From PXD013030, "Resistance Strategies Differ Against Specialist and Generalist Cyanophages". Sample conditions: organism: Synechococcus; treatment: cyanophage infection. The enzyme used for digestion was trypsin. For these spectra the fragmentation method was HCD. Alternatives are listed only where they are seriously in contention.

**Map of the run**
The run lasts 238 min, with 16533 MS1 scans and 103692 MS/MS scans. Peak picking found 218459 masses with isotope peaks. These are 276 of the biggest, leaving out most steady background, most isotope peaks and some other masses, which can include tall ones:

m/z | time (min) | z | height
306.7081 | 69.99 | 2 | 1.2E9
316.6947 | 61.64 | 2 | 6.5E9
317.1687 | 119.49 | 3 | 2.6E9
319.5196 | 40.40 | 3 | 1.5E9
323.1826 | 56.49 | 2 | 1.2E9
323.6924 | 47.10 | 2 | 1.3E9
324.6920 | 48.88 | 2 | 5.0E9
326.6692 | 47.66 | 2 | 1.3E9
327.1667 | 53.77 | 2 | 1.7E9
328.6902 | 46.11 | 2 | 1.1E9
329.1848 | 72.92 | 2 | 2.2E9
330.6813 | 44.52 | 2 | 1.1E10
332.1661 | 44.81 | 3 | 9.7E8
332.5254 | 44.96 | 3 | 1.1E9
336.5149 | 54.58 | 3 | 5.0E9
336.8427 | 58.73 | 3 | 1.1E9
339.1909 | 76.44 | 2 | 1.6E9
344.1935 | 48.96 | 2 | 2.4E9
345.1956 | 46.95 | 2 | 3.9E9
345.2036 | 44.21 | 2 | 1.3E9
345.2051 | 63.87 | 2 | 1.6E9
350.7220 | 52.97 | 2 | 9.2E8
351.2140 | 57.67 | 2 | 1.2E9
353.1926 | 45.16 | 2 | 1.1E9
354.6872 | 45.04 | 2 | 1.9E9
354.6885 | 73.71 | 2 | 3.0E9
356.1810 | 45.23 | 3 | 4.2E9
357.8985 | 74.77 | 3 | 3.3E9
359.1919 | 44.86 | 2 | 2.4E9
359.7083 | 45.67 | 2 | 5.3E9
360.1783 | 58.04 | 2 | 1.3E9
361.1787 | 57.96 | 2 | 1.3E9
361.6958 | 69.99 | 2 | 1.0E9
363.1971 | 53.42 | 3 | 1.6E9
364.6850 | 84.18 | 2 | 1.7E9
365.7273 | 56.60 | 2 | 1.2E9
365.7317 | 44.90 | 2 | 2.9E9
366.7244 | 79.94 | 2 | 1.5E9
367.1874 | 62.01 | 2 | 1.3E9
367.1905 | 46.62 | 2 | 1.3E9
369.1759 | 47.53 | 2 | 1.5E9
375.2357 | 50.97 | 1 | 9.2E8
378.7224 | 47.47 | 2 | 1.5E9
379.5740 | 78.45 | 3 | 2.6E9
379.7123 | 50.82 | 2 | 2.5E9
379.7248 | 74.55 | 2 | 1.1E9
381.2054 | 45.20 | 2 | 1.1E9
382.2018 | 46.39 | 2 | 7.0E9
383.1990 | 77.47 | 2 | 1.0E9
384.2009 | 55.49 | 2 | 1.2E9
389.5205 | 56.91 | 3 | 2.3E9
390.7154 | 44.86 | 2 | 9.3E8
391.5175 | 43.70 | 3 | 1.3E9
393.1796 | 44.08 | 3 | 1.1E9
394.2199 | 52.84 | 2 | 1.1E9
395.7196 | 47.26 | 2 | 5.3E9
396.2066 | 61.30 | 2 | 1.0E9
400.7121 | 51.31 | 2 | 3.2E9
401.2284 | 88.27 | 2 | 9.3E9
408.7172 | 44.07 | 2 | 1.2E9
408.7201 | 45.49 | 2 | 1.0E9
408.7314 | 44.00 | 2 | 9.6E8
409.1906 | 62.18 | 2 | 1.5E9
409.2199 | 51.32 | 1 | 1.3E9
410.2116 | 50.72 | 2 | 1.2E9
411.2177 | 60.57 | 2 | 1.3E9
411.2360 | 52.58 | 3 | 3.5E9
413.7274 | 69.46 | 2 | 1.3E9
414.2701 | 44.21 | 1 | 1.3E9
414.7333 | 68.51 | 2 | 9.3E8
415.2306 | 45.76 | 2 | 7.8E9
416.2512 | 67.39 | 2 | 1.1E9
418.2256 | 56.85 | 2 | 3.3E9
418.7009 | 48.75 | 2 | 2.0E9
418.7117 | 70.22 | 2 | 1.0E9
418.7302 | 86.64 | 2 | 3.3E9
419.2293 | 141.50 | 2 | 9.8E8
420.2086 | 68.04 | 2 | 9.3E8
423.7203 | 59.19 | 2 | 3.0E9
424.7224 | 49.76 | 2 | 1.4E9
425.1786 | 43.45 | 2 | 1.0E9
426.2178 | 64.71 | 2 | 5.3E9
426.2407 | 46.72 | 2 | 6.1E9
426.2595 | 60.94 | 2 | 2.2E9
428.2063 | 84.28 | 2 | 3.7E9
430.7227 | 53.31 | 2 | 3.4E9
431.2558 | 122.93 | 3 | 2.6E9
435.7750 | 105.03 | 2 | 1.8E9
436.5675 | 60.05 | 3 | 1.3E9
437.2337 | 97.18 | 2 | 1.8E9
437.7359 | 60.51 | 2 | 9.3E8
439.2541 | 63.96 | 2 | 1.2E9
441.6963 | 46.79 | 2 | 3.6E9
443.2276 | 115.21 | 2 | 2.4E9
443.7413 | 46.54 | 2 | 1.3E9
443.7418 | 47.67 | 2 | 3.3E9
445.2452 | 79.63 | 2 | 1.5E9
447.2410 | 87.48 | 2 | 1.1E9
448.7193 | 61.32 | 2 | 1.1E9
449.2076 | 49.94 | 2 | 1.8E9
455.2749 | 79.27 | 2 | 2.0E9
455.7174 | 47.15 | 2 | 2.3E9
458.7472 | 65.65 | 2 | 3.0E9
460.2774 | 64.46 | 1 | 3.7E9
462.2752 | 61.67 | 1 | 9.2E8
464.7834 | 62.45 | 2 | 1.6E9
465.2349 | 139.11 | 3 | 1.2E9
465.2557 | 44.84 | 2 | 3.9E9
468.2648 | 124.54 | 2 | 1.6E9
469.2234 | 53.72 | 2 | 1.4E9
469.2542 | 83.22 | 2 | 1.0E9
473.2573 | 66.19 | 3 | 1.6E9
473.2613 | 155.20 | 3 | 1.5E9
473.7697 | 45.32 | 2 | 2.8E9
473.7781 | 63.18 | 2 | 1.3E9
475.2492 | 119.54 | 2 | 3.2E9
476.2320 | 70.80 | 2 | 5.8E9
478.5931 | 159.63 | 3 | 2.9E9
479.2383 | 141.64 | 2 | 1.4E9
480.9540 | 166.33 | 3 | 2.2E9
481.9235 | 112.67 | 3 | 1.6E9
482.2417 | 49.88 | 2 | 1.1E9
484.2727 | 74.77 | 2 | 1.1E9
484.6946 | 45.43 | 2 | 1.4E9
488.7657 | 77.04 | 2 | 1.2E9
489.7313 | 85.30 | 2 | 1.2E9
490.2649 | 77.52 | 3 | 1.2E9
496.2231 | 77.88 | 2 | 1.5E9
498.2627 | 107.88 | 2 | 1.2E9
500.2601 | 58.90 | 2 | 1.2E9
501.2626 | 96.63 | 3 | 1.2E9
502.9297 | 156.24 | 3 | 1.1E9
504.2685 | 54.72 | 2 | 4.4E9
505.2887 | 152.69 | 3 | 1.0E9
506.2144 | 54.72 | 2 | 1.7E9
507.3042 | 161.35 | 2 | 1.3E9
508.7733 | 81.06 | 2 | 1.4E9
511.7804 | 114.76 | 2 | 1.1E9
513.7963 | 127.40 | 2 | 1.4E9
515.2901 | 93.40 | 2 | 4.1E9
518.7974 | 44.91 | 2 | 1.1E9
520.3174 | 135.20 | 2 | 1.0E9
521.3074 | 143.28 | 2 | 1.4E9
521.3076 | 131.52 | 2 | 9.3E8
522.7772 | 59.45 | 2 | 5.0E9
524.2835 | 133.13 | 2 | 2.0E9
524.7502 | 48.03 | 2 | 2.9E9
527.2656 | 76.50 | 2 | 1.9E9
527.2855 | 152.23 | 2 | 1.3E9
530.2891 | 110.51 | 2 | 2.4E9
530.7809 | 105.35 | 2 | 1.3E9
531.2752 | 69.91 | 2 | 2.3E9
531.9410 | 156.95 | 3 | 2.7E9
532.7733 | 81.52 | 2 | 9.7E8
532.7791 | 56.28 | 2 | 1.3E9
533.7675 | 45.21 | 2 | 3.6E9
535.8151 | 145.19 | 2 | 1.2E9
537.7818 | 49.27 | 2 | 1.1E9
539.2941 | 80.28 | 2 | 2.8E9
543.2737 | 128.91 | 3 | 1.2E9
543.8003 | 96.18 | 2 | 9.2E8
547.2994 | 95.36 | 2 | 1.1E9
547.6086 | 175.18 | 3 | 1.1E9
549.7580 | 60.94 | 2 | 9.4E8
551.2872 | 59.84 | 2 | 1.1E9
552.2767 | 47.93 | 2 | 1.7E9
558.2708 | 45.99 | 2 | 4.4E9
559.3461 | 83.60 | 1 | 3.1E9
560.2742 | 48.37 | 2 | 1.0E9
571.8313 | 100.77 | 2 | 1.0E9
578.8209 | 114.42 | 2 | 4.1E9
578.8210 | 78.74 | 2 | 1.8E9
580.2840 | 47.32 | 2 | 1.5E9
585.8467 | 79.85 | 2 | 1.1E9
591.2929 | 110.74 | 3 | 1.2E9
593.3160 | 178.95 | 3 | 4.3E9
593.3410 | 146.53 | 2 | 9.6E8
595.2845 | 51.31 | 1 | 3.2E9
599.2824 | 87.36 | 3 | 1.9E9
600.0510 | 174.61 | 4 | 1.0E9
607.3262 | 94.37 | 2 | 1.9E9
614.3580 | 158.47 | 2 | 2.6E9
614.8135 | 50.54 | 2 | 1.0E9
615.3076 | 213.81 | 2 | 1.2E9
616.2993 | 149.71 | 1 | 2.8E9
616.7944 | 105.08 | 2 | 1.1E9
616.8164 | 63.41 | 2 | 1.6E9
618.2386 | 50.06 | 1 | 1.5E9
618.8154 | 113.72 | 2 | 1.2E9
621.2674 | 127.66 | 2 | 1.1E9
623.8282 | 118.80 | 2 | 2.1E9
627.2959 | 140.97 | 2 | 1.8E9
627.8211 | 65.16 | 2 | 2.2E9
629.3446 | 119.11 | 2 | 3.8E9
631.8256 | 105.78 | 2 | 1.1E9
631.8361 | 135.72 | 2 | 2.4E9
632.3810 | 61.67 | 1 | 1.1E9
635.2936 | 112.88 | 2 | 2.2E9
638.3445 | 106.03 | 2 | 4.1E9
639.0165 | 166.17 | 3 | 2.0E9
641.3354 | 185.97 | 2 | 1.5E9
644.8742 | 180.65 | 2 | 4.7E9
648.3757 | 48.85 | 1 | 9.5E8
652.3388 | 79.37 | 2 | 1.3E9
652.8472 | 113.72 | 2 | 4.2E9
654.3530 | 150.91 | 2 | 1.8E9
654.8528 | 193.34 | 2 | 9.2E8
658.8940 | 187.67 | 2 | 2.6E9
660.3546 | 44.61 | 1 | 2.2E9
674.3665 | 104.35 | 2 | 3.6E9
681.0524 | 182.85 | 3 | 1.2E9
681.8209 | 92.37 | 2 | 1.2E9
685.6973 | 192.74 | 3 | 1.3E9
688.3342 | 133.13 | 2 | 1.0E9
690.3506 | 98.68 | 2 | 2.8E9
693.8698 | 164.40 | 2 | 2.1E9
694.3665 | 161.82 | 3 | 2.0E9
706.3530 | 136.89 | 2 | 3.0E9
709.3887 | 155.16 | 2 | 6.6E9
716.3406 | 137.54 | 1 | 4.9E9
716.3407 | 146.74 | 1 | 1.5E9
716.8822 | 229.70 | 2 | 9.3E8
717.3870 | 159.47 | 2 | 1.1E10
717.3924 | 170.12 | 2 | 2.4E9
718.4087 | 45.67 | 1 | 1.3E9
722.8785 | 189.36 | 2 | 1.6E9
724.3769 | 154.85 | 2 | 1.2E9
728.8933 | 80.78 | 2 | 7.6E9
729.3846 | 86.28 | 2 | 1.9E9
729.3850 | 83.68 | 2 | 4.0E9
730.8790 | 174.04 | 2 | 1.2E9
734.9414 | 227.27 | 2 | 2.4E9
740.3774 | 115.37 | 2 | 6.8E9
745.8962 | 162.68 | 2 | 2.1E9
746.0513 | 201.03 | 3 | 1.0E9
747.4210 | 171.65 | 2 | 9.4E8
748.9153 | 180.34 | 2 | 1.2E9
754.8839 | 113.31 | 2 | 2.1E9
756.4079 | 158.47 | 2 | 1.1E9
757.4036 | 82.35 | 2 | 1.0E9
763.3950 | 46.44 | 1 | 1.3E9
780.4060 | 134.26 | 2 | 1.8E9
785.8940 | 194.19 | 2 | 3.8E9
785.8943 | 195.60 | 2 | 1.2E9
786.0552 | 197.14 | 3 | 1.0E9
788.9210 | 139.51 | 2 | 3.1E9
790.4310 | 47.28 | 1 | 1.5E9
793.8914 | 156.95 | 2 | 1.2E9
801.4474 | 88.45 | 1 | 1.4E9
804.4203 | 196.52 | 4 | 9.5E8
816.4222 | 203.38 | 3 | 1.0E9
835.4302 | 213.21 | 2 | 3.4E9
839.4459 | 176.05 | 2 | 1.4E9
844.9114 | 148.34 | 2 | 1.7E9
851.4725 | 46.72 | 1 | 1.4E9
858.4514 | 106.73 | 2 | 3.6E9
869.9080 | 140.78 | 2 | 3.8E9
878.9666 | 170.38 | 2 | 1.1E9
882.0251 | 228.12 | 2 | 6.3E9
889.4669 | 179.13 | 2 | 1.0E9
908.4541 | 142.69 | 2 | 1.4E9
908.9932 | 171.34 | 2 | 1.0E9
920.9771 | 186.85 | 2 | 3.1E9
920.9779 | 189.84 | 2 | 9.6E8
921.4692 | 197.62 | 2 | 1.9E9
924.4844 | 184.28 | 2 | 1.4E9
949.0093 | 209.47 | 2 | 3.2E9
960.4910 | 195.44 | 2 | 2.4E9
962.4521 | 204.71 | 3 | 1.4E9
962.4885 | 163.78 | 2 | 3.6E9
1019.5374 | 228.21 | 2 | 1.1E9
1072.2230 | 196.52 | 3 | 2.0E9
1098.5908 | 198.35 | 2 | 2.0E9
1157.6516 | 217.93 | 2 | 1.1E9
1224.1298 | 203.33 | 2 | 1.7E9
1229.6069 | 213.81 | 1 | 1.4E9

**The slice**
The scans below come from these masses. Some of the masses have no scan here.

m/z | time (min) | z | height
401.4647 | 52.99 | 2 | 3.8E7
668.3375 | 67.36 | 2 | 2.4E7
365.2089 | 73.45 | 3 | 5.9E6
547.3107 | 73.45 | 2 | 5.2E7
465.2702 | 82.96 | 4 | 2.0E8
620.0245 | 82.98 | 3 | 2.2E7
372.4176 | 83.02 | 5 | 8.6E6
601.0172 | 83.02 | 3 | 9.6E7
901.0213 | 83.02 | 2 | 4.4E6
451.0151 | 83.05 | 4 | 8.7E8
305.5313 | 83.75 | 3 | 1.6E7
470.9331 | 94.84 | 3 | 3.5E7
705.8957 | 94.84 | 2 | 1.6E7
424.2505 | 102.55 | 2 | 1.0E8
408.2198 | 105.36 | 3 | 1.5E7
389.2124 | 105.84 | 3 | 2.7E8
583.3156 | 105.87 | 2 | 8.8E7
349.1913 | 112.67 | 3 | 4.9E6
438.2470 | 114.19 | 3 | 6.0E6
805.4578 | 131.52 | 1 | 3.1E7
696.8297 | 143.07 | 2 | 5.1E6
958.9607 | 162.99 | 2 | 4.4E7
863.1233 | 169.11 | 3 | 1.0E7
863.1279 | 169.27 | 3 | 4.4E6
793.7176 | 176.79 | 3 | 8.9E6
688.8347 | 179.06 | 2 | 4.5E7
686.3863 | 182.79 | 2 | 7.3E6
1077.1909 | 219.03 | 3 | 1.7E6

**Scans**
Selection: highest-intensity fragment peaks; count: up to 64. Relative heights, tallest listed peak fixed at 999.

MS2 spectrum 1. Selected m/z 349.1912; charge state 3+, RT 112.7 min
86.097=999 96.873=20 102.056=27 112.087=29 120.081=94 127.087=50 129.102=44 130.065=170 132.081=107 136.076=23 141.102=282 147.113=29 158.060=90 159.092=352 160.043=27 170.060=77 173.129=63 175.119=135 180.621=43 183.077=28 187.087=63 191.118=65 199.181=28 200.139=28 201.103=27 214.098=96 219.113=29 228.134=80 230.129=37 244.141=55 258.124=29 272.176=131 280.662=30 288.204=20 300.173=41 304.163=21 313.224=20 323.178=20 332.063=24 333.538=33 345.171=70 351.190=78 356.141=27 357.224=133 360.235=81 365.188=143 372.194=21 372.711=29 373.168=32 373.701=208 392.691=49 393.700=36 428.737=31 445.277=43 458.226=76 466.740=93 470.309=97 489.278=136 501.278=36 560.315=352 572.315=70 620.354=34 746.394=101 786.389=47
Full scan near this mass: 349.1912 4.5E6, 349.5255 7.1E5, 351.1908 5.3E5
Leading candidate: LWWAEGKR [confident]
Peaks accounted for: immonium L/I 86.097 | immonium W 159.092 | y5 560.315 | y6 2+ 373.701 | y6-NH3 2+ 365.188 | y4 489.278 | y1 175.119 | a2 272.176 | y6 746.394 | y7 2+ 466.740 | y3 360.235 | y7-NH3 2+ 458.226 | internal WW-CO 345.171 | y3 2+ 180.621 | b2 300.173 | internal WA-CO 230.129 | internal WW 373.168 | y5 2+ 280.662 | internal WA 258.124 | immonium R-NH3 112.087 | immonium E 102.056

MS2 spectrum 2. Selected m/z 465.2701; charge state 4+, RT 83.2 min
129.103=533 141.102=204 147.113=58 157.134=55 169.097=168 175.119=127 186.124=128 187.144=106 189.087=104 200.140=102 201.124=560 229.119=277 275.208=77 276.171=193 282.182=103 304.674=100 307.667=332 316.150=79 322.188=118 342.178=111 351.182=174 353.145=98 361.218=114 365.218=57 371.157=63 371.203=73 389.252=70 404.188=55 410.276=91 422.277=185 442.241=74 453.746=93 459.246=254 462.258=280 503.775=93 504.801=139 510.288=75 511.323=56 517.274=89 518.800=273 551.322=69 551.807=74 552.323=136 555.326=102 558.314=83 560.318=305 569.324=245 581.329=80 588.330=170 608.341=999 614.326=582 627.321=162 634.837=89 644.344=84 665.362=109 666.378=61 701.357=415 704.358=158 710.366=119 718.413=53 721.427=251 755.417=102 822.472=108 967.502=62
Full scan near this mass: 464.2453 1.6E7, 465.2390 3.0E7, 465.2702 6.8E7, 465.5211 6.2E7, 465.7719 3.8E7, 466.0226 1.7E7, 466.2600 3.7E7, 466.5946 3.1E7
Leading candidate: K[Carbamidomethyl]GQAGQKPALTIGEFKK [tentative]; else [Carbamidomethyl]-KGQAGQKPALTIGEFKK [doubtful]
Too few site-determining ions to place the modification firmly.
Peaks accounted for, assuming the first: y5 608.341 | y1-H2O 129.103 | b11-H2O 2+ 560.318 | b9 2+ 462.258 | b10 2+ 518.800 | y6 721.427 | b11 2+ 569.324 | y3 422.277 | b6 627.321 | y10 2+ 552.323 | y6 2+ 361.218 | y7 822.472 | internal PAL 282.182 | b7 755.417 | y5 2+ 304.674 | b9-NH3 2+ 453.746 | internal KPAL 410.276 | y16 3+ 558.314 | y2 275.208 | b10-NH3 2+ 510.288 | b4 442.241 | b3 371.203 | y4 551.322 | y1 147.113

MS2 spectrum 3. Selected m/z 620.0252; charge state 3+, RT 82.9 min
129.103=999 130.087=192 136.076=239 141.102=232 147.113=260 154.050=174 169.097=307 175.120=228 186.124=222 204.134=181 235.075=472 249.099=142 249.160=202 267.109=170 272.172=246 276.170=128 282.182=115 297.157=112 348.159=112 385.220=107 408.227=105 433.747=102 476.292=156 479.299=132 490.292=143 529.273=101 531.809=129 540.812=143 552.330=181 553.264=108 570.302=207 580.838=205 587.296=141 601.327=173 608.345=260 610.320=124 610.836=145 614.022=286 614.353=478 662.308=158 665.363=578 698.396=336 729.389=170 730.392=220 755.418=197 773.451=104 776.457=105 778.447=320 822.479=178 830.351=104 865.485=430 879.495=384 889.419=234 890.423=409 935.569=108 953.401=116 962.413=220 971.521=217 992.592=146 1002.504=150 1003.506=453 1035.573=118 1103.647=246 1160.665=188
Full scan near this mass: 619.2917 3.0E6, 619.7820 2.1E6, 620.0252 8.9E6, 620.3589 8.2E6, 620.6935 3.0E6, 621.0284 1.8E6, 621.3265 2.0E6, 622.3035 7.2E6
Leading candidate: KGQAGQKPALTIGEFK[Carbamidomethyl]K [leaning]
Peaks accounted for: y1-H2O 129.103 | y5 665.363 | precursor-NH3 3+ 614.353 | y16 2+ 865.485 | y7 879.495 | b7 698.396 | y6 778.447 | b2-NH3 169.097 | precursor-H2O 3+ 614.022 | y1 147.113 | y4 608.345 | b2 186.124 | b6 570.302 | y10 2+ 580.838 | y1-NH3 130.087 | y10 1160.665 | b10 2+ 490.292 | b11 2+ 540.812 | y3 479.299 | b11-H2O 2+ 531.809 | internal PAL 282.182 | b3-NH3 297.157 | b4 385.220 | b9 2+ 433.747

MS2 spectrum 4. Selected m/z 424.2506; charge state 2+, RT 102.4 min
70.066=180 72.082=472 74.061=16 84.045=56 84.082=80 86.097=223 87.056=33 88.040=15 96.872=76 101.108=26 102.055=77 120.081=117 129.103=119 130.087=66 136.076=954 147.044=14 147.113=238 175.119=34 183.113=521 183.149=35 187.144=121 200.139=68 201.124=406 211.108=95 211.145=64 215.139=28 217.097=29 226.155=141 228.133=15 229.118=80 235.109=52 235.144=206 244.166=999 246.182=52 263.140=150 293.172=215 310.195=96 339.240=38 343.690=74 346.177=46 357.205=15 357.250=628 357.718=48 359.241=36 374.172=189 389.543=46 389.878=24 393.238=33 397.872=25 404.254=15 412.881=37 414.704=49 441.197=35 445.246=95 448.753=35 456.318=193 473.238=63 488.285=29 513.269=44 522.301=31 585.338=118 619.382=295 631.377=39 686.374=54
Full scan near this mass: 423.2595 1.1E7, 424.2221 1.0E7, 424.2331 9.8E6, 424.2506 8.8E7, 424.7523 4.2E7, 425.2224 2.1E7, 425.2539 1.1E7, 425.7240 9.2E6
Leading candidate: EVYVLPK [confident]
Peaks accounted for: y2 244.166 | immonium Y 136.076 | y3 357.250 | immonium V 72.082 | a2 201.124 | y5 619.382 | y1 147.113 | immonium L/I 86.097 | internal VY-CO 235.144 | y4 456.318 | b3-H2O 374.172 | immonium P 70.066 | internal VY 263.140 | y2-H2O 226.155 | y1-H2O 129.103 | y5 2+ 310.195 | b2-H2O 211.108 | immonium K-NH3 84.082 | b2 229.118 | a1 102.055 | y1-NH3 130.087 | internal LP 211.145 | b4-H2O 473.238 | immonium E-H2O 84.045 | y3-H2O 339.240 | internal LP-CO 183.149 | immonium K 101.108

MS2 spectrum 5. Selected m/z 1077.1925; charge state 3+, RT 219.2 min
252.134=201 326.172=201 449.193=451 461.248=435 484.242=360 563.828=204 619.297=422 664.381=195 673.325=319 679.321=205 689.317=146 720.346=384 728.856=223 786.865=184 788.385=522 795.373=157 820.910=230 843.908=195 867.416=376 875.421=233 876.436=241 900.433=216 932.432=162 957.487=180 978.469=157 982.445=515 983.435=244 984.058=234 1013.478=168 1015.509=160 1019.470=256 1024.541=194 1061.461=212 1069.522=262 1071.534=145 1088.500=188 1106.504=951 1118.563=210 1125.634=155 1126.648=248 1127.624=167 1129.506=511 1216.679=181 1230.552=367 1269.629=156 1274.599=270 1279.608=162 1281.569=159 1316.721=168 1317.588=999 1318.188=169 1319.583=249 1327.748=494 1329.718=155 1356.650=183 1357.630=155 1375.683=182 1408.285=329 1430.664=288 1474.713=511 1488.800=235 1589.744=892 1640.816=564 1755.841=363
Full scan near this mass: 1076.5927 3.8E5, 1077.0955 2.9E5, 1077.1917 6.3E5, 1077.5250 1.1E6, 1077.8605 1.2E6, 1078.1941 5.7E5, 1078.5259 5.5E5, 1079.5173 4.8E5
Leading candidate: [Carbamidomethyl]-RPC[Carbamidomethyl]FAVSGSSPATVDPLLSTFDFTGIC[Carbamidomethyl]NR [tentative]
Peaks accounted for: y11 1317.588 | b10 1106.504 | b15 1589.744 | y14 1640.816 | b6 788.385 | y8 982.445 | b14 1474.713 | y9 1129.506 | y3 449.193 | y5 619.297 | y6 720.346 | y7 867.416 | y10 1230.552 | y15 1755.841 | internal PATVD 484.242 | y12 1430.664 | b12 1274.599 | b9 1019.470 | b7 875.421 | y14 2+ 820.910 | b14-H2O 2+ 728.856 | b17 2+ 900.433 | b13-H2O 2+ 679.321 | internal DPL 326.172 | b16 2+ 843.908 | b10-H2O 1088.500 | b15-NH3 2+ 786.865 | b8 932.432 | b15 2+ 795.373 | y17 2+ 978.469 | b13-H2O 1357.630 | b5 689.317

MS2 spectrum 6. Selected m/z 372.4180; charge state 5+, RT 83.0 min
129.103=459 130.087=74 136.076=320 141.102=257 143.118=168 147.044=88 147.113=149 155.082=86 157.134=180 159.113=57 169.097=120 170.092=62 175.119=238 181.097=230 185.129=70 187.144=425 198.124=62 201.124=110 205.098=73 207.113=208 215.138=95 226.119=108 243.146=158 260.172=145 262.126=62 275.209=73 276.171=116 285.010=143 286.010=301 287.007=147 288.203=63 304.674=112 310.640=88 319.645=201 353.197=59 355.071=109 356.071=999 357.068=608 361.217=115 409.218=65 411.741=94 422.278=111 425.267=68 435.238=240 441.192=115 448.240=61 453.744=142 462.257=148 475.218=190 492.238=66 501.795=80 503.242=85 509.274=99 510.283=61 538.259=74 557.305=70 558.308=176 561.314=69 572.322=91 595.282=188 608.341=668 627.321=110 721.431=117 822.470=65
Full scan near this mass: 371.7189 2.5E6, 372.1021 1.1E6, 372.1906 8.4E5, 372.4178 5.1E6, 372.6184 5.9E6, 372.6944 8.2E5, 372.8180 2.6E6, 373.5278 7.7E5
Leading candidate: [Carbamidomethyl]-KGQAGQKPALTIGEFKK [leaning]; else K[Carbamidomethyl]GQAGQKPALTIGEFKK [doubtful]
Too few site-determining ions to place the modification firmly.
Peaks accounted for, assuming the first: y5 608.341 | y1-H2O 129.103 | y16 3+ 558.308 | b2 243.146 | y1 147.113 | b9 2+ 462.257 | b9-NH3 2+ 453.744 | y6 721.431 | y6 2+ 361.217 | y5 2+ 304.674 | y3 422.278 | b6 627.321 | b2-NH3 226.119 | y7 2+ 411.741 | y1-NH3 130.087 | y2 275.209 | y7 822.470 | b10-NH3 2+ 510.283 | b3-H2O 353.197

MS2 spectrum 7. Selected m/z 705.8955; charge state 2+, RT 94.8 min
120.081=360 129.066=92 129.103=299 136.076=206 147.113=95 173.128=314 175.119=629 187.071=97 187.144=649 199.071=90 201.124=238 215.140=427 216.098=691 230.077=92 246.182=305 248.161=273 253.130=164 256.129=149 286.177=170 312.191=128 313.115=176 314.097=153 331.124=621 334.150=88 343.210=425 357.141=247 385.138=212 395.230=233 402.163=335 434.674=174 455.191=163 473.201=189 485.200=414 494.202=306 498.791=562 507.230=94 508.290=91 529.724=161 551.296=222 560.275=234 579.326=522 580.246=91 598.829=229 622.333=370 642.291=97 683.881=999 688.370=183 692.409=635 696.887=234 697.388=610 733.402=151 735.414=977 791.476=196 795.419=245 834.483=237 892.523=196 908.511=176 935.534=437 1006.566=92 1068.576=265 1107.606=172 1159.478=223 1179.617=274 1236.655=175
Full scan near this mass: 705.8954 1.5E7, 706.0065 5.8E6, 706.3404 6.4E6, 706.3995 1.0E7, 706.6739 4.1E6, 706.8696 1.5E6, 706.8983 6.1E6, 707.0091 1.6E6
Leading candidate: TIAEAINQARPAR [fairly confident]
Peaks accounted for: a2 187.144 | y1 175.119 | precursor-NH3 2+ 697.388 | y9 2+ 498.791 | b2 215.140 | y3 343.210 | y11-NH3 1179.617 | b10 1068.576 | y7-NH3 795.419 | precursor-H2O 2+ 696.887 | y11 2+ 598.829 | y8-NH3 908.511 | y10-H2O 1107.606 | b3 286.177

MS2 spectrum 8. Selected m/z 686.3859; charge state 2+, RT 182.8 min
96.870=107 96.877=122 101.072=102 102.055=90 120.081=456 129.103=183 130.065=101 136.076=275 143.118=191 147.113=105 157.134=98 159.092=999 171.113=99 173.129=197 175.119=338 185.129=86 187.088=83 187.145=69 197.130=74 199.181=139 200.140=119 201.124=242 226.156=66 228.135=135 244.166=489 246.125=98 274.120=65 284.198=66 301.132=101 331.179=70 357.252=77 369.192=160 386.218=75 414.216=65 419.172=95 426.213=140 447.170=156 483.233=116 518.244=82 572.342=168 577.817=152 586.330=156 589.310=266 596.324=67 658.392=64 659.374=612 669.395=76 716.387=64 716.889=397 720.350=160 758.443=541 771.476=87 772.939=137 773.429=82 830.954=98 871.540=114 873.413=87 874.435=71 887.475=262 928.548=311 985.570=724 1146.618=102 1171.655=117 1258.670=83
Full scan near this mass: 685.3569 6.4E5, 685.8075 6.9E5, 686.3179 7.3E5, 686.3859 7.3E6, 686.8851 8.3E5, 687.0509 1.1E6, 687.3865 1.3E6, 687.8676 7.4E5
Leading candidate: LSWGGLVSGASLPK [confident]
Peaks accounted for: immonium W 159.092 | y11 985.570 | y7 659.374 | y8 758.443 | y2 244.166 | y10 928.548 | b2 201.124 | a2 173.129 | internal GL-CO 143.118 | y1-H2O 129.103 | y6 572.342 | b3-H2O 369.192 | y12 2+ 586.330 | y12-NH3 2+ 577.817 | b4-H2O 426.213 | internal GGL 228.135 | y12 1171.655 | b5-H2O 483.233 | y1 147.113 | internal WGG 301.132 | internal GL 171.113 | internal SW-CO 246.125 | y13 1258.670 | y3 357.252 | b6-H2O 596.324 | y2-H2O 226.156 | internal WGGL 414.216 | internal SW 274.120

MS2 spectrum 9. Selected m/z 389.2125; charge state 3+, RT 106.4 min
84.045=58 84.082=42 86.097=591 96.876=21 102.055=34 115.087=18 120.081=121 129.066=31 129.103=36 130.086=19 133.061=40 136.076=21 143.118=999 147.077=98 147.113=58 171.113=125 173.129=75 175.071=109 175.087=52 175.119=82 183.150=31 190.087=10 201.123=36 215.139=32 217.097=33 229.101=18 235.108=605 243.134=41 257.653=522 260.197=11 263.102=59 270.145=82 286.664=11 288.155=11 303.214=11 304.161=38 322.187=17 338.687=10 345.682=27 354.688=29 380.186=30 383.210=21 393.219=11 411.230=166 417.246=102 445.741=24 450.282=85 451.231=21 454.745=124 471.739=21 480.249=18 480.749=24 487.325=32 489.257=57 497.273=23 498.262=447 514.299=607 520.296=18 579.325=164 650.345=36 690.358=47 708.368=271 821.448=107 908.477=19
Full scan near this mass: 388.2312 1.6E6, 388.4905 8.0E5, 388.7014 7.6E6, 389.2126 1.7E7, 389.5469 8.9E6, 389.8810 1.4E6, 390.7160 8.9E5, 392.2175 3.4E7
Leading candidate: GISSLEEFRK [confident]
Peaks accounted for: a2 143.118 | immonium L/I 86.097 | y8 2+ 498.262 | y5 708.368 | y6 2+ 411.230 | y4 579.325 | b2 171.113 | y7 2+ 454.745 | immonium F 120.081 | internal SS 175.071 | y6 821.448 | internal SS-CO 147.077 | y3 450.282 | internal ISS-H2O 270.145 | internal IS-CO 173.129 | y1 147.113 | immonium E-H2O 84.045 | y8-H2O 2+ 489.257 | y5-H2O 690.358 | immonium K-NH3 84.082 | internal LE 243.134 | y1-H2O 129.103 | internal IS 201.123 | immonium E 102.055 | internal LE-CO 215.139 | y5 2+ 354.688 | y5-H2O 2+ 345.682 | y7-H2O 2+ 445.741 | precursor-H2O 3+ 383.210 | y1-NH3 130.086 | y7 908.477 | internal ISS 288.155 | y2 303.214

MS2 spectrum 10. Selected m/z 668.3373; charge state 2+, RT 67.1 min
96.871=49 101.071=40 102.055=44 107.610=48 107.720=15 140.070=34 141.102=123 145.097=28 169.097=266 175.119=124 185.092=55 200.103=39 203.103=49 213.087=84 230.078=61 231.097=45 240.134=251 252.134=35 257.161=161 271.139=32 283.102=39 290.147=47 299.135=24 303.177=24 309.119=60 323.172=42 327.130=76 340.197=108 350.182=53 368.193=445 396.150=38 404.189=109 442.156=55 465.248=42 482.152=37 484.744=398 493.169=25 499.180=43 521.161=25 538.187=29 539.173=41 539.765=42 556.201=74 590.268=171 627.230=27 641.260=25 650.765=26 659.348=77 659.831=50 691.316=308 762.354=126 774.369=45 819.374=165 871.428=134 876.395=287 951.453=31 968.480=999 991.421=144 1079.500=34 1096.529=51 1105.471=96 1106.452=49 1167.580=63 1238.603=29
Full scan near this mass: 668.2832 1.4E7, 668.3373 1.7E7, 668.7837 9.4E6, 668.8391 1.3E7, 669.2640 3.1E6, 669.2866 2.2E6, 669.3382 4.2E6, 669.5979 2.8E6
Leading candidate: PAAQPPDNEIQR [confident]
Peaks accounted for: y8 968.480 | b4 368.193 | y8 2+ 484.744 | b2 169.097 | b3 240.134 | y7 871.428 | y1 175.119 | a2 141.102 | a4 340.197 | internal PD 213.087 | y5 659.348 | internal PDN 327.130 | y10 1167.580 | internal DN 230.078 | internal PD-CO 185.092 | b4-H2O 350.182 | y9 1096.529 | y6 774.369 | immonium E 102.055 | y9-H2O 2+ 539.765 | b5 465.248 | internal QPP 323.172 | immonium Q 101.071 | internal AQ 200.103 | internal AAQ 271.139 | y8-NH3 951.453 | y11 1238.603 | y2 303.177
Likely also present: ETNDGGATWNDR, charge 2, m/z 668.28; its peaks: b2 231.097 | y2 290.147 | y3 404.189 | y4 590.268 | y5 691.316 | y6 762.354 | y7 819.374 | y8 876.395 | y9 991.421 | y10 1105.471

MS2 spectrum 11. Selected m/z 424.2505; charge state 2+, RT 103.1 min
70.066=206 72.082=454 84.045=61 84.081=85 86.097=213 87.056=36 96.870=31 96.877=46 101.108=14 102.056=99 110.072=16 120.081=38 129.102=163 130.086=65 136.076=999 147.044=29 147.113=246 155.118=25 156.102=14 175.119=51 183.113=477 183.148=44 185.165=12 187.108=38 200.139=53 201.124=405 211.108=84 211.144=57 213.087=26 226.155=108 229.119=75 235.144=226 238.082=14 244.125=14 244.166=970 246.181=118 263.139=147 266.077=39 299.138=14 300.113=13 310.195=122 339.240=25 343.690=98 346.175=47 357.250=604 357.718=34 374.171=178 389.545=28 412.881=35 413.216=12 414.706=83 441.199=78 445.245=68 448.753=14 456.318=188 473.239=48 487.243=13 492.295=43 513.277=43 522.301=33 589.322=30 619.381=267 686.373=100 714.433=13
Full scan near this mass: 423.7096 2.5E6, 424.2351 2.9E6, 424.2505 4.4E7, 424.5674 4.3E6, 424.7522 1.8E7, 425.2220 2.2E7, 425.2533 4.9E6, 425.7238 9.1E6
Same precursor as scan 4. The peaks in common include that scan's b2, y1, y2, y3, y4, y5 and y5 2+.
Leading candidate: EVYVLPK [confident]
Peaks accounted for: immonium Y 136.076 | y2 244.166 | y3 357.250 | immonium V 72.082 | a2 201.124 | y5 619.381 | y1 147.113 | internal VY-CO 235.144 | immonium L/I 86.097 | immonium P 70.066 | y4 456.318 | b3-H2O 374.171 | y1-H2O 129.102 | internal VY 263.139 | y5 2+ 310.195 | y2-H2O 226.155 | a1 102.056 | immonium K-NH3 84.081 | b2-H2O 211.108 | b2 229.119 | y1-NH3 130.086 | immonium E-H2O 84.045 | internal LP 211.144 | b4-H2O 473.239 | internal LP-CO 183.148 | y3-H2O 339.240 | immonium K 101.108

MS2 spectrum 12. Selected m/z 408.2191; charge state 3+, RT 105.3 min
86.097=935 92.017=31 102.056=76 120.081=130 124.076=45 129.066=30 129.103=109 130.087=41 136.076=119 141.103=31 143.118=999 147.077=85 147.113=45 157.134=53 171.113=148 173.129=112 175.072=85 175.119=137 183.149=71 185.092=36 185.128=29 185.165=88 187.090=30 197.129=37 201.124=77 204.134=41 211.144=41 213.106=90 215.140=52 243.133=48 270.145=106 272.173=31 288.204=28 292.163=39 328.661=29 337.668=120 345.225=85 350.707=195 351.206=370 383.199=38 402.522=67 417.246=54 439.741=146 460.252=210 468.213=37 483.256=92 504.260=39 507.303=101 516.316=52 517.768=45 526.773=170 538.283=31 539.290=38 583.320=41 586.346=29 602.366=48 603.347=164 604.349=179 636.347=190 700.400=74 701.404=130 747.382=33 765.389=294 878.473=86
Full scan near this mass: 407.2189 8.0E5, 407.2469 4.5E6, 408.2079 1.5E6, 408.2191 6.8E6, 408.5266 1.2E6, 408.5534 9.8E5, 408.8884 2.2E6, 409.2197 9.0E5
Leading candidate: GISSLEE[Carbamidomethyl]FRK [doubtful]; else GISSLEEFRK[Carbamidomethyl] [doubtful]
Too few site-determining ions to place the modification firmly.
Peaks accounted for, assuming the first: a2 143.118 | immonium L/I 86.097 | y5 765.389 | y4 636.347 | y8 2+ 526.773 | b2 171.113 | y6 2+ 439.741 | immonium F 120.081 | internal IS-CO 173.129 | y1-H2O 129.103 | y7 2+ 483.256 | y6 878.473 | internal SS-CO 147.077 | internal SS 175.072 | internal IS 201.124 | immonium E 102.056 | internal LE-CO 215.140 | internal LE 243.133 | y8-H2O 2+ 517.768 | y1 147.113 | y1-NH3 130.087 | y9 2+ 583.320 | y5 2+ 383.199 | y5-H2O 747.382

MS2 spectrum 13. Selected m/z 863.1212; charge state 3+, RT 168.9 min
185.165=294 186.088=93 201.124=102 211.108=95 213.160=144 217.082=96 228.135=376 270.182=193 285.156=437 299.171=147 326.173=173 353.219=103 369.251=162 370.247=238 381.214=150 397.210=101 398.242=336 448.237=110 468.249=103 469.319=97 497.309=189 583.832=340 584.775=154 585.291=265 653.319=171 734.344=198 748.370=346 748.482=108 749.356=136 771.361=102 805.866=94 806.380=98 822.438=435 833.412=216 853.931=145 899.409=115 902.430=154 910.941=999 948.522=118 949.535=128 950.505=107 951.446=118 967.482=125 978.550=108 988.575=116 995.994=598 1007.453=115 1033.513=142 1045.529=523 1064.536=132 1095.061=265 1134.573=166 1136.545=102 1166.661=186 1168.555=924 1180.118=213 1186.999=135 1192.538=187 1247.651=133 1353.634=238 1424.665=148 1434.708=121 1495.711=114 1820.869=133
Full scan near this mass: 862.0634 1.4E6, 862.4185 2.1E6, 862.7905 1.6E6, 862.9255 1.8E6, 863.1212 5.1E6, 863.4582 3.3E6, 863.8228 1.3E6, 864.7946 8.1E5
Leading candidate: VQGLVVGLPLDAAGQPTAQADHC[Carbamidomethyl]LR via the M+1 peak [confident]
Peaks accounted for: y17 2+ 910.941 | y10 1168.555 | y19 2+ 995.994 | y20 2+ 1045.529 | b3 285.156 | b2 228.135 | b4 398.242 | internal LV-CO 185.165 | y21 2+ 1095.061 | y4 585.291 | y12 1353.634 | a4 370.247 | y23 2+ 1180.118 | internal GLV 270.182 | b5 497.309 | internal PLD 326.173 | internal GLVV 369.251 | y10 2+ 584.775 | y17-NH3 2+ 902.430 | b4-NH3 381.214 | y13 1424.665 | internal QGL 299.171 | internal LV 213.160 | y17 1820.869 | y18 2+ 967.482 | y7 899.409 | y14 1495.711 | y3 448.237 | b8-H2O 748.482 | internal PLDAA 468.249 | y6 771.361 | internal PLDA 397.210 | b2-NH3 211.108 | y15 2+ 805.866 | internal QG 186.088

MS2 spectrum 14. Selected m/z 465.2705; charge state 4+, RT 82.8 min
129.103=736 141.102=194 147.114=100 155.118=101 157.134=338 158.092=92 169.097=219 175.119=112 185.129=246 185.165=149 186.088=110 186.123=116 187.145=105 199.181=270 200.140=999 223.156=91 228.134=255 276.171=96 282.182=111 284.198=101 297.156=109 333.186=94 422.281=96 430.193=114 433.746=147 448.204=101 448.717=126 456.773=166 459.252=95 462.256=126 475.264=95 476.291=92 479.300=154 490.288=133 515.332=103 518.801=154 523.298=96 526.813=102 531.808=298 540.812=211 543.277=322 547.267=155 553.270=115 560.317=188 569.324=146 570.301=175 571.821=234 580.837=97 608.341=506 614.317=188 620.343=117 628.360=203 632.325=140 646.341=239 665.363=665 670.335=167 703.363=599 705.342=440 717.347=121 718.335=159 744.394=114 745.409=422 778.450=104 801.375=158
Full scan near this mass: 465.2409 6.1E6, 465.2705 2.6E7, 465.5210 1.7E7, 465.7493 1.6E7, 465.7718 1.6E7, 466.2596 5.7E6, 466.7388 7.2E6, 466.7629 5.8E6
Leading candidate: KGQAGQKPALTIGEFK[Carbamidomethyl]K [leaning]; else KGQAGQKPALTIGE[Carbamidomethyl]FKK [doubtful]
Too few site-determining ions to place the modification firmly.
Peaks accounted for, assuming the first: y1-H2O 129.103 | y5 665.363 | y4 608.341 | b11-H2O 2+ 531.808 | b2-NH3 169.097 | b11 2+ 540.812 | b6 570.301 | y3 479.300 | b9 2+ 433.746 | b10 2+ 490.288 | b2 186.123 | b6-NH3 553.270 | internal PAL 282.182 | b3-NH3 297.156 | y6 778.450 | y1 147.114 | y10 2+ 580.837 | y5 2+ 333.186

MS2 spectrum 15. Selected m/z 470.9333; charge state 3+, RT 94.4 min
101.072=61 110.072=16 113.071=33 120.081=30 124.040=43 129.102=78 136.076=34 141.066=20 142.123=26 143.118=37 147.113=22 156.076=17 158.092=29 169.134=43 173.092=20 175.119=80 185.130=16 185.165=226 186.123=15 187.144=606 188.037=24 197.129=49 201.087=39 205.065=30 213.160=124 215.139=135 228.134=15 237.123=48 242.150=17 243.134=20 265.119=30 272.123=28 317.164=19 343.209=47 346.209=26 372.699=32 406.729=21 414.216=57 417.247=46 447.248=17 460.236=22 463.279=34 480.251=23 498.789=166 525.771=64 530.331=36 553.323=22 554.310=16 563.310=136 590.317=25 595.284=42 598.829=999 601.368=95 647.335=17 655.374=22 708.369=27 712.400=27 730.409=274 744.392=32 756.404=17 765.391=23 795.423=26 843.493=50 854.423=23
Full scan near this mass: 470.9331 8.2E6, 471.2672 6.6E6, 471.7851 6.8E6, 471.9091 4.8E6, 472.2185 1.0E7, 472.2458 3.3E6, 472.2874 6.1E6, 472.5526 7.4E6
Same neutral mass as scan 7, in a different charge state and at about the same time. Shared peaks include scan 7's b2, y1, y3, y9 2+ and y11 2+.
Leading candidate: TIAEAINQARPAR [confident]
Peaks accounted for: y11 2+ 598.829 | a2 187.144 | y9 2+ 498.789 | y10 2+ 563.310 | b2 215.139 | y1 175.119 | immonium Q 101.072 | b2-H2O 197.129 | y3 343.209 | internal AE 201.087 | y1-NH3 158.092 | internal AEA 272.123 | y7-NH3 795.423 | y11-NH3 2+ 590.317 | y5-NH3 553.323 | y12 2+ 655.374 | y7 2+ 406.729 | internal AE-CO 173.092 | y10-H2O 2+ 554.310 | internal IA 185.130 | internal IN 228.134

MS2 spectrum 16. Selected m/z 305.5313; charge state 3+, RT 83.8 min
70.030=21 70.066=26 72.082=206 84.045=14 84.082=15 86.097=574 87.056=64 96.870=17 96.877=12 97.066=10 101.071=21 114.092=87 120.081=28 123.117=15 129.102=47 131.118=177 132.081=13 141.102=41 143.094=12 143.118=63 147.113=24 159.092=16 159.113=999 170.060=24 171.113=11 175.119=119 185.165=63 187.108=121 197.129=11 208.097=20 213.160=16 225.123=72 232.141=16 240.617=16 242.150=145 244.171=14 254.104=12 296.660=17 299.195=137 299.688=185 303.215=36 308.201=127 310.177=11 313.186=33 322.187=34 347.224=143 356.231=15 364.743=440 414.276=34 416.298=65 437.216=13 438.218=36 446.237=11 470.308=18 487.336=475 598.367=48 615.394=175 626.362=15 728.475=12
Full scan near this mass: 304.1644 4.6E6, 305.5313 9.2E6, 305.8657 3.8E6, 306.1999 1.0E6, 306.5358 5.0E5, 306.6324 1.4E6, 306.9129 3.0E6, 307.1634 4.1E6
Leading candidate: SVLQALKR [confident]
Peaks accounted for: a2 159.113 | immonium L/I 86.097 | y4 487.336 | y6 2+ 364.743 | immonium V 72.082 | y5-NH3 2+ 299.688 | y5 615.394 | internal LQ 242.150 | y5 2+ 308.201 | b2 187.108 | y1 175.119 | y3 416.298 | internal VL-CO 185.165 | y5-NH3 598.367 | y2 303.215 | y7 2+ 414.276 | internal LQA 313.186 | immonium Q 101.071 | y4-NH3 470.308 | internal VL 213.160 | immonium K-NH3 84.082 | y6-NH3 2+ 356.231 | y4 2+ 244.171 | immonium Q-NH3 84.045 | y6 728.475

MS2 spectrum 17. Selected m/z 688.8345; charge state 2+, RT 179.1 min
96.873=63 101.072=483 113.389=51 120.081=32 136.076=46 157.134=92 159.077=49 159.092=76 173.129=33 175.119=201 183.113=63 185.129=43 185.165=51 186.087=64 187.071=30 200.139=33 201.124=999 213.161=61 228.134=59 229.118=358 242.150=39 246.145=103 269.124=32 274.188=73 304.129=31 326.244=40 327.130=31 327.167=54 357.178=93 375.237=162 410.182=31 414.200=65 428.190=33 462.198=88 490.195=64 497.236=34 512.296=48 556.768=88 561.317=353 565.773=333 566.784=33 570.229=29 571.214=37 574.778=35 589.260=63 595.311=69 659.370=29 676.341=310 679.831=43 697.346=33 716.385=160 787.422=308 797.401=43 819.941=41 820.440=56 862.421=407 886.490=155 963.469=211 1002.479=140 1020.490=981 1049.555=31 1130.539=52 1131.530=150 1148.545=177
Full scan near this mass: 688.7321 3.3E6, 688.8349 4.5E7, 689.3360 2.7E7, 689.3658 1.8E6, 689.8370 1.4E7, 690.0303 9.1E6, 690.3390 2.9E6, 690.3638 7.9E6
Leading candidate: DLQGTWDWTVR [confident]
Peaks accounted for: a2 201.124 | y8 1020.490 | immonium Q 101.072 | y6 862.421 | b2 229.118 | y4 561.317 | y9-H2O 2+ 565.773 | y5 676.341 | y7 963.469 | y1 175.119 | y9 1148.545 | y3 375.237 | y9-NH3 1131.530 | y8-H2O 1002.479 | b3 357.178 | immonium W 159.092 | y2 274.188 | b4 414.200 | internal QG 186.087 | y9-H2O 1130.539 | internal GT 159.077 | precursor-H2O 2+ 679.831 | internal LQ 242.150 | y9 2+ 574.778 | b5-H2O 497.236

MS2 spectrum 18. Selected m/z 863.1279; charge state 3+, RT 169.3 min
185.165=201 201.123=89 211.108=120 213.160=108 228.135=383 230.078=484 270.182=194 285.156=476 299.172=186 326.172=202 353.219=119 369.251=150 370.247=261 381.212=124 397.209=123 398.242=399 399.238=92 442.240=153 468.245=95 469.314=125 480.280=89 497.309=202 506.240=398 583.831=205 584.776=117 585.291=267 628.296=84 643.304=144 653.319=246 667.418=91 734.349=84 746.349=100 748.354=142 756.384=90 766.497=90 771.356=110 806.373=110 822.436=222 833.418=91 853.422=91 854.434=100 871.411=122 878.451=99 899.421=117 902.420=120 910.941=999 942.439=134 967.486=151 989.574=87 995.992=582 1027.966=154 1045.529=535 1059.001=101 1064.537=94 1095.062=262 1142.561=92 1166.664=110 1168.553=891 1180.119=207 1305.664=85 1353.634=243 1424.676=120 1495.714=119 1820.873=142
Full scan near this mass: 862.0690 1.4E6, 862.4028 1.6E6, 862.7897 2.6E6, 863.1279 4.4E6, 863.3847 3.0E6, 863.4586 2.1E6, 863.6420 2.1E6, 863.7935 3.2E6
Leading candidate: VQGLVVGLPLDAAGQPTAQADHC[Carbamidomethyl]LR via the M+1 peak [fairly confident]
Peaks accounted for: y17 2+ 910.941 | y10 1168.553 | y19 2+ 995.992 | y20 2+ 1045.529 | b3 285.156 | b4 398.242 | b2 228.135 | y4 585.291 | y21 2+ 1095.062 | a4 370.247 | y12 1353.634 | y23 2+ 1180.119 | b5 497.309 | internal PLD 326.172 | internal LV-CO 185.165 | internal GLV 270.182 | internal QGL 299.172 | y18 2+ 967.486 | internal GLVV 369.251 | y17 1820.873 | y14 2+ 748.354 | a5 469.314 | b4-NH3 381.212 | internal PLDA 397.209 | y13 1424.676 | b2-NH3 211.108 | y17-NH3 2+ 902.420 | y14 1495.714 | y7 899.421 | y10 2+ 584.776 | y6 771.356 | internal LV 213.160 | internal PLDAA 468.245 | b5-NH3 480.280

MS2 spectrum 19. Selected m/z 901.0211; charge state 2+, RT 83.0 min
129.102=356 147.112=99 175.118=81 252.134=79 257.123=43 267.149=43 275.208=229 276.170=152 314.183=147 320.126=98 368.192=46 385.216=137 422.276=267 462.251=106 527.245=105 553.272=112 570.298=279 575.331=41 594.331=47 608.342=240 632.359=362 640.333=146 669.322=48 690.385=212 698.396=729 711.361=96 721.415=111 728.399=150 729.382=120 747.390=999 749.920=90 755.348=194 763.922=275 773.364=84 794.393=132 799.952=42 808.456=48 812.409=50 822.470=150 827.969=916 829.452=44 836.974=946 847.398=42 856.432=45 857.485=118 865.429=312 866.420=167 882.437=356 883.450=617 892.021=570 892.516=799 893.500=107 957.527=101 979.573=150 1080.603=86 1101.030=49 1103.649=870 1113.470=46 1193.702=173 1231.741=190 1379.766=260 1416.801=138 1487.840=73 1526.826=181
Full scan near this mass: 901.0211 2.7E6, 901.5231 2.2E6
Leading candidate: KGQAGQKPALTIGEFKK [confident]
Peaks accounted for: y16 2+ 836.974 | b16 2+ 827.969 | y10 1103.649 | precursor-NH3 2+ 892.516 | b7 698.396 | precursor-H2O 2+ 892.021 | y1-H2O 129.102 | b6 570.298 | b15 2+ 763.922 | y3 422.276 | b14 1379.766 | y5 608.342 | y2 275.208 | b14 2+ 690.385 | y11 1231.741 | b15 1526.826 | b12 1193.702 | internal FK 276.170 | y7 822.470 | b10 979.573 | b3 314.183 | y13 1416.801 | b4 385.216 | b6-NH3 553.272 | y6 721.415 | y1 147.112 | b11 1080.603 | y14 1487.840 | y15 2+ 808.456 | b4-NH3 368.192 | internal GQA 257.123 | y15-NH3 2+ 799.952

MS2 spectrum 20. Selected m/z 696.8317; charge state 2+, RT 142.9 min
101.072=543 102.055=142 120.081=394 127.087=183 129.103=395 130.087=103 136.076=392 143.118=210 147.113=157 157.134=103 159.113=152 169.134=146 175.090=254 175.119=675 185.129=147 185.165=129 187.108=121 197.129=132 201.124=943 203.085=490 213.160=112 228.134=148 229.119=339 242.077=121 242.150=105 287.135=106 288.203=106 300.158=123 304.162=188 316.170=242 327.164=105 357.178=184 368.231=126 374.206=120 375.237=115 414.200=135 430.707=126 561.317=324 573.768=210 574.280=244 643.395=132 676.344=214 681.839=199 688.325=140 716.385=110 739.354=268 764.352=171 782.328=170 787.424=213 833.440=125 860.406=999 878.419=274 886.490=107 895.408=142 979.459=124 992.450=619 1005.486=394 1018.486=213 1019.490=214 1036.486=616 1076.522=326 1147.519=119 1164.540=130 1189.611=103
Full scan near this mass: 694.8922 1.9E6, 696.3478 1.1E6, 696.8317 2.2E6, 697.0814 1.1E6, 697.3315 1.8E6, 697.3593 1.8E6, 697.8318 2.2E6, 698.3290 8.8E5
Against scan 17, this peptide measures about 15.99 Da heavier. Recurring here: that scan's b2, b3, b4, y1, y3, y4 and y5. Shifted by that mass: scan 17's y6 to 878.419, y7 to 979.459, y8 to 1036.486, y9 to 1164.540.
Leading candidate: DLQGTW[Oxidation]DWTVR [fairly confident]
Peaks accounted for: y6-H2O 860.406 | a2 201.124 | y1 175.119 | y8 1036.486 | immonium Q 101.072 | b2 229.119 | y4 561.317 | y6 878.419 | y5 676.344 | y8-H2O isotope 1019.490 | y8-H2O 1018.486 | y9-H2O 2+ 573.768 | b3 357.178 | precursor-NH3 2+ 688.325 | b4 414.200 | y9 1164.540 | y6-H2O 2+ 430.707 | y7 979.459 | y9-NH3 1147.519 | y3 375.237 | internal QGT 287.135

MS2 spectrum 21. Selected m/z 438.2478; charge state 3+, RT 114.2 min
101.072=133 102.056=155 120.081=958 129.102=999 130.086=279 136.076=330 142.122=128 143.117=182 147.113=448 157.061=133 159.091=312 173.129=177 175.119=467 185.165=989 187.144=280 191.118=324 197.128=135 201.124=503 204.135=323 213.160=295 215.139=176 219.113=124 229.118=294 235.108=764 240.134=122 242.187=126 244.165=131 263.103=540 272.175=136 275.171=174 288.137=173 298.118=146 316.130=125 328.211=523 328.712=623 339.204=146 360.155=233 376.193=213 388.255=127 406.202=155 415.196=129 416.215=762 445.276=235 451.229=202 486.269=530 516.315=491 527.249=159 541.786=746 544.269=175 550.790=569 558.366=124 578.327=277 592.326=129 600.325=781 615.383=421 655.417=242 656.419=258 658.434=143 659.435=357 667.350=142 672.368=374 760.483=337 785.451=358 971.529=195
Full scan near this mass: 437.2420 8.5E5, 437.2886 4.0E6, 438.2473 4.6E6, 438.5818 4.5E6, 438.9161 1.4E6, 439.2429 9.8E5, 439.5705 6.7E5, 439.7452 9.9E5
Leading candidate: IVEWLKQPGDK [confident]
Peaks accounted for: y1-H2O 129.102 | a2 185.165 | y10 2+ 600.325 | y4 416.215 | y9-H2O 2+ 541.786 | y9 2+ 550.790 | y8 2+ 486.269 | y1 147.113 | y6 672.368 | y7 785.451 | immonium W 159.091 | b2 213.160 | y1-NH3 130.086 | y8 971.529 | y5 544.269 | y5-NH3 527.249 | immonium E 102.056 | immonium Q 101.072 | internal VEW 415.196

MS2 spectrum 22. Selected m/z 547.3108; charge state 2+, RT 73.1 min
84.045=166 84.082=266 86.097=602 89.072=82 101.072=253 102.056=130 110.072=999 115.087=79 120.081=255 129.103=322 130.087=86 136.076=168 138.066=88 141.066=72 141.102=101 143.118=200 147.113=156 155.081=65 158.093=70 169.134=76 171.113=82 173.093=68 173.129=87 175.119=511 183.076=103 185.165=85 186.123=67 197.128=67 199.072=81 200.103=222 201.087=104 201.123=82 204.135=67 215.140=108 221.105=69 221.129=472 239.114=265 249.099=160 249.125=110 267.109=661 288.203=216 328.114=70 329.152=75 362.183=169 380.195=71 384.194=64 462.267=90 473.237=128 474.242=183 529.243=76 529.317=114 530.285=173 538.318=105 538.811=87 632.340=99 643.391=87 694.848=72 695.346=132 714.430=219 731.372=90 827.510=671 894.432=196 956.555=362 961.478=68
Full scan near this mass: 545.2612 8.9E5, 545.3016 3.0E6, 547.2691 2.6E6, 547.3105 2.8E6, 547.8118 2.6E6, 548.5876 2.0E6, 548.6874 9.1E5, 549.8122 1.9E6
Leading candidate: HELAQQLVR [confident]
Peaks accounted for: immonium H 110.072 | y7 827.510 | b2 267.109 | immonium L/I 86.097 | y1 175.119 | y8 956.555 | a2 239.114 | immonium Q 101.072 | internal AQ 200.103 | y6 714.430 | b3-H2O 362.183 | immonium E-H2O 84.045 | b2-H2O 249.099 | immonium E 102.056 | y5 643.391 | b3 380.195 | y1-NH3 158.093

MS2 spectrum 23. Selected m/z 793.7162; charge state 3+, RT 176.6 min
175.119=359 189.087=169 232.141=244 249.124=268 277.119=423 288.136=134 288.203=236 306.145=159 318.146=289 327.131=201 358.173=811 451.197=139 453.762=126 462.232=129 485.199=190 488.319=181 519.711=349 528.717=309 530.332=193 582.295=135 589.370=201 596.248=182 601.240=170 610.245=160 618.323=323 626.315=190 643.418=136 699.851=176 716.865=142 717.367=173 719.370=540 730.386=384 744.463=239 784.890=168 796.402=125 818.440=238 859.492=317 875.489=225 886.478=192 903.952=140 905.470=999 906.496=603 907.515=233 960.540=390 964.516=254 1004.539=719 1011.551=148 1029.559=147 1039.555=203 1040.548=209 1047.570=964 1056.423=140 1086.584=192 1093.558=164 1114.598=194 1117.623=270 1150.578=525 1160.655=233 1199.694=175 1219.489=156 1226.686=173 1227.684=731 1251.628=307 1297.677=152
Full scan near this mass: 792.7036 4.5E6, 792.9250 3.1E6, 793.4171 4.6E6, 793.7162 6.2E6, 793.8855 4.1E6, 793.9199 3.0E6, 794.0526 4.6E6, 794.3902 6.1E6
Leading candidate: M[Oxidation]PQVHC[Carbamidomethyl]AESYLSTDTIELLR [confident]
Peaks accounted for: y9 1047.570 | y8 960.540 | y1 175.119 | b9-H2O 2+ 519.711 | y7 859.492 | b9 2+ 528.717 | y6 744.463 | y2 288.203 | y10 1160.655 | y4 530.332 | b8 2+ 485.199 | b10-H2O 2+ 601.240 | b10 2+ 610.245 | b10 1219.489 | y9-H2O 1029.559 | b9 1056.423 | y5 643.418

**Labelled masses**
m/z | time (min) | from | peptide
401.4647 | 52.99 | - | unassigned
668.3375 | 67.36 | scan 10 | PAAQPPDNEIQR
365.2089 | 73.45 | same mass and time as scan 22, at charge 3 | HELAQQLVR
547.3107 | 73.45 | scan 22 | HELAQQLVR
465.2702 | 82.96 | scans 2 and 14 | KGQAGQKPALTIGEFK[Carbamidomethyl]K (uncertain)
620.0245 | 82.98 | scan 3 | KGQAGQKPALTIGEFK[Carbamidomethyl]K (uncertain)
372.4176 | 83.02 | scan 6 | [Carbamidomethyl]-KGQAGQKPALTIGEFKK (site uncertain)
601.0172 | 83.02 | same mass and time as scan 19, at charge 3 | KGQAGQKPALTIGEFKK
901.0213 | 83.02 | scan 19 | KGQAGQKPALTIGEFKK
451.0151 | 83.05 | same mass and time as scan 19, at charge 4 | KGQAGQKPALTIGEFKK
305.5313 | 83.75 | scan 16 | SVLQALKR
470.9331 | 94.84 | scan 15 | TIAEAINQARPAR
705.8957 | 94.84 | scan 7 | TIAEAINQARPAR
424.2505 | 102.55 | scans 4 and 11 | EVYVLPK
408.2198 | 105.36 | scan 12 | GISSLEE[Carbamidomethyl]FRK (only a guess)
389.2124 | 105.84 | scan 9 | GISSLEEFRK
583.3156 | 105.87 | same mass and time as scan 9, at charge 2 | GISSLEEFRK
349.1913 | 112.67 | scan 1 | LWWAEGKR
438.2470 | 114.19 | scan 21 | IVEWLKQPGDK
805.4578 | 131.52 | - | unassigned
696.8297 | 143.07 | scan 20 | DLQGTW[Oxidation]DWTVR
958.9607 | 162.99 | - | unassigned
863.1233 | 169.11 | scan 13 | VQGLVVGLPLDAAGQPTAQADHC[Carbamidomethyl]LR via the M+1 peak
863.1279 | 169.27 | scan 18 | VQGLVVGLPLDAAGQPTAQADHC[Carbamidomethyl]LR via the M+1 peak
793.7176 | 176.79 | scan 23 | M[Oxidation]PQVHC[Carbamidomethyl]AESYLSTDTIELLR
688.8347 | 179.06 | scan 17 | DLQGTWDWTVR
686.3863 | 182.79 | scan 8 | LSWGGLVSGASLPK
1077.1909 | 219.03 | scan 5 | [Carbamidomethyl]-RPC[Carbamidomethyl]FAVSGSSPATVDPLLSTFDFTGIC[Carbamidomethyl]NR (only a guess)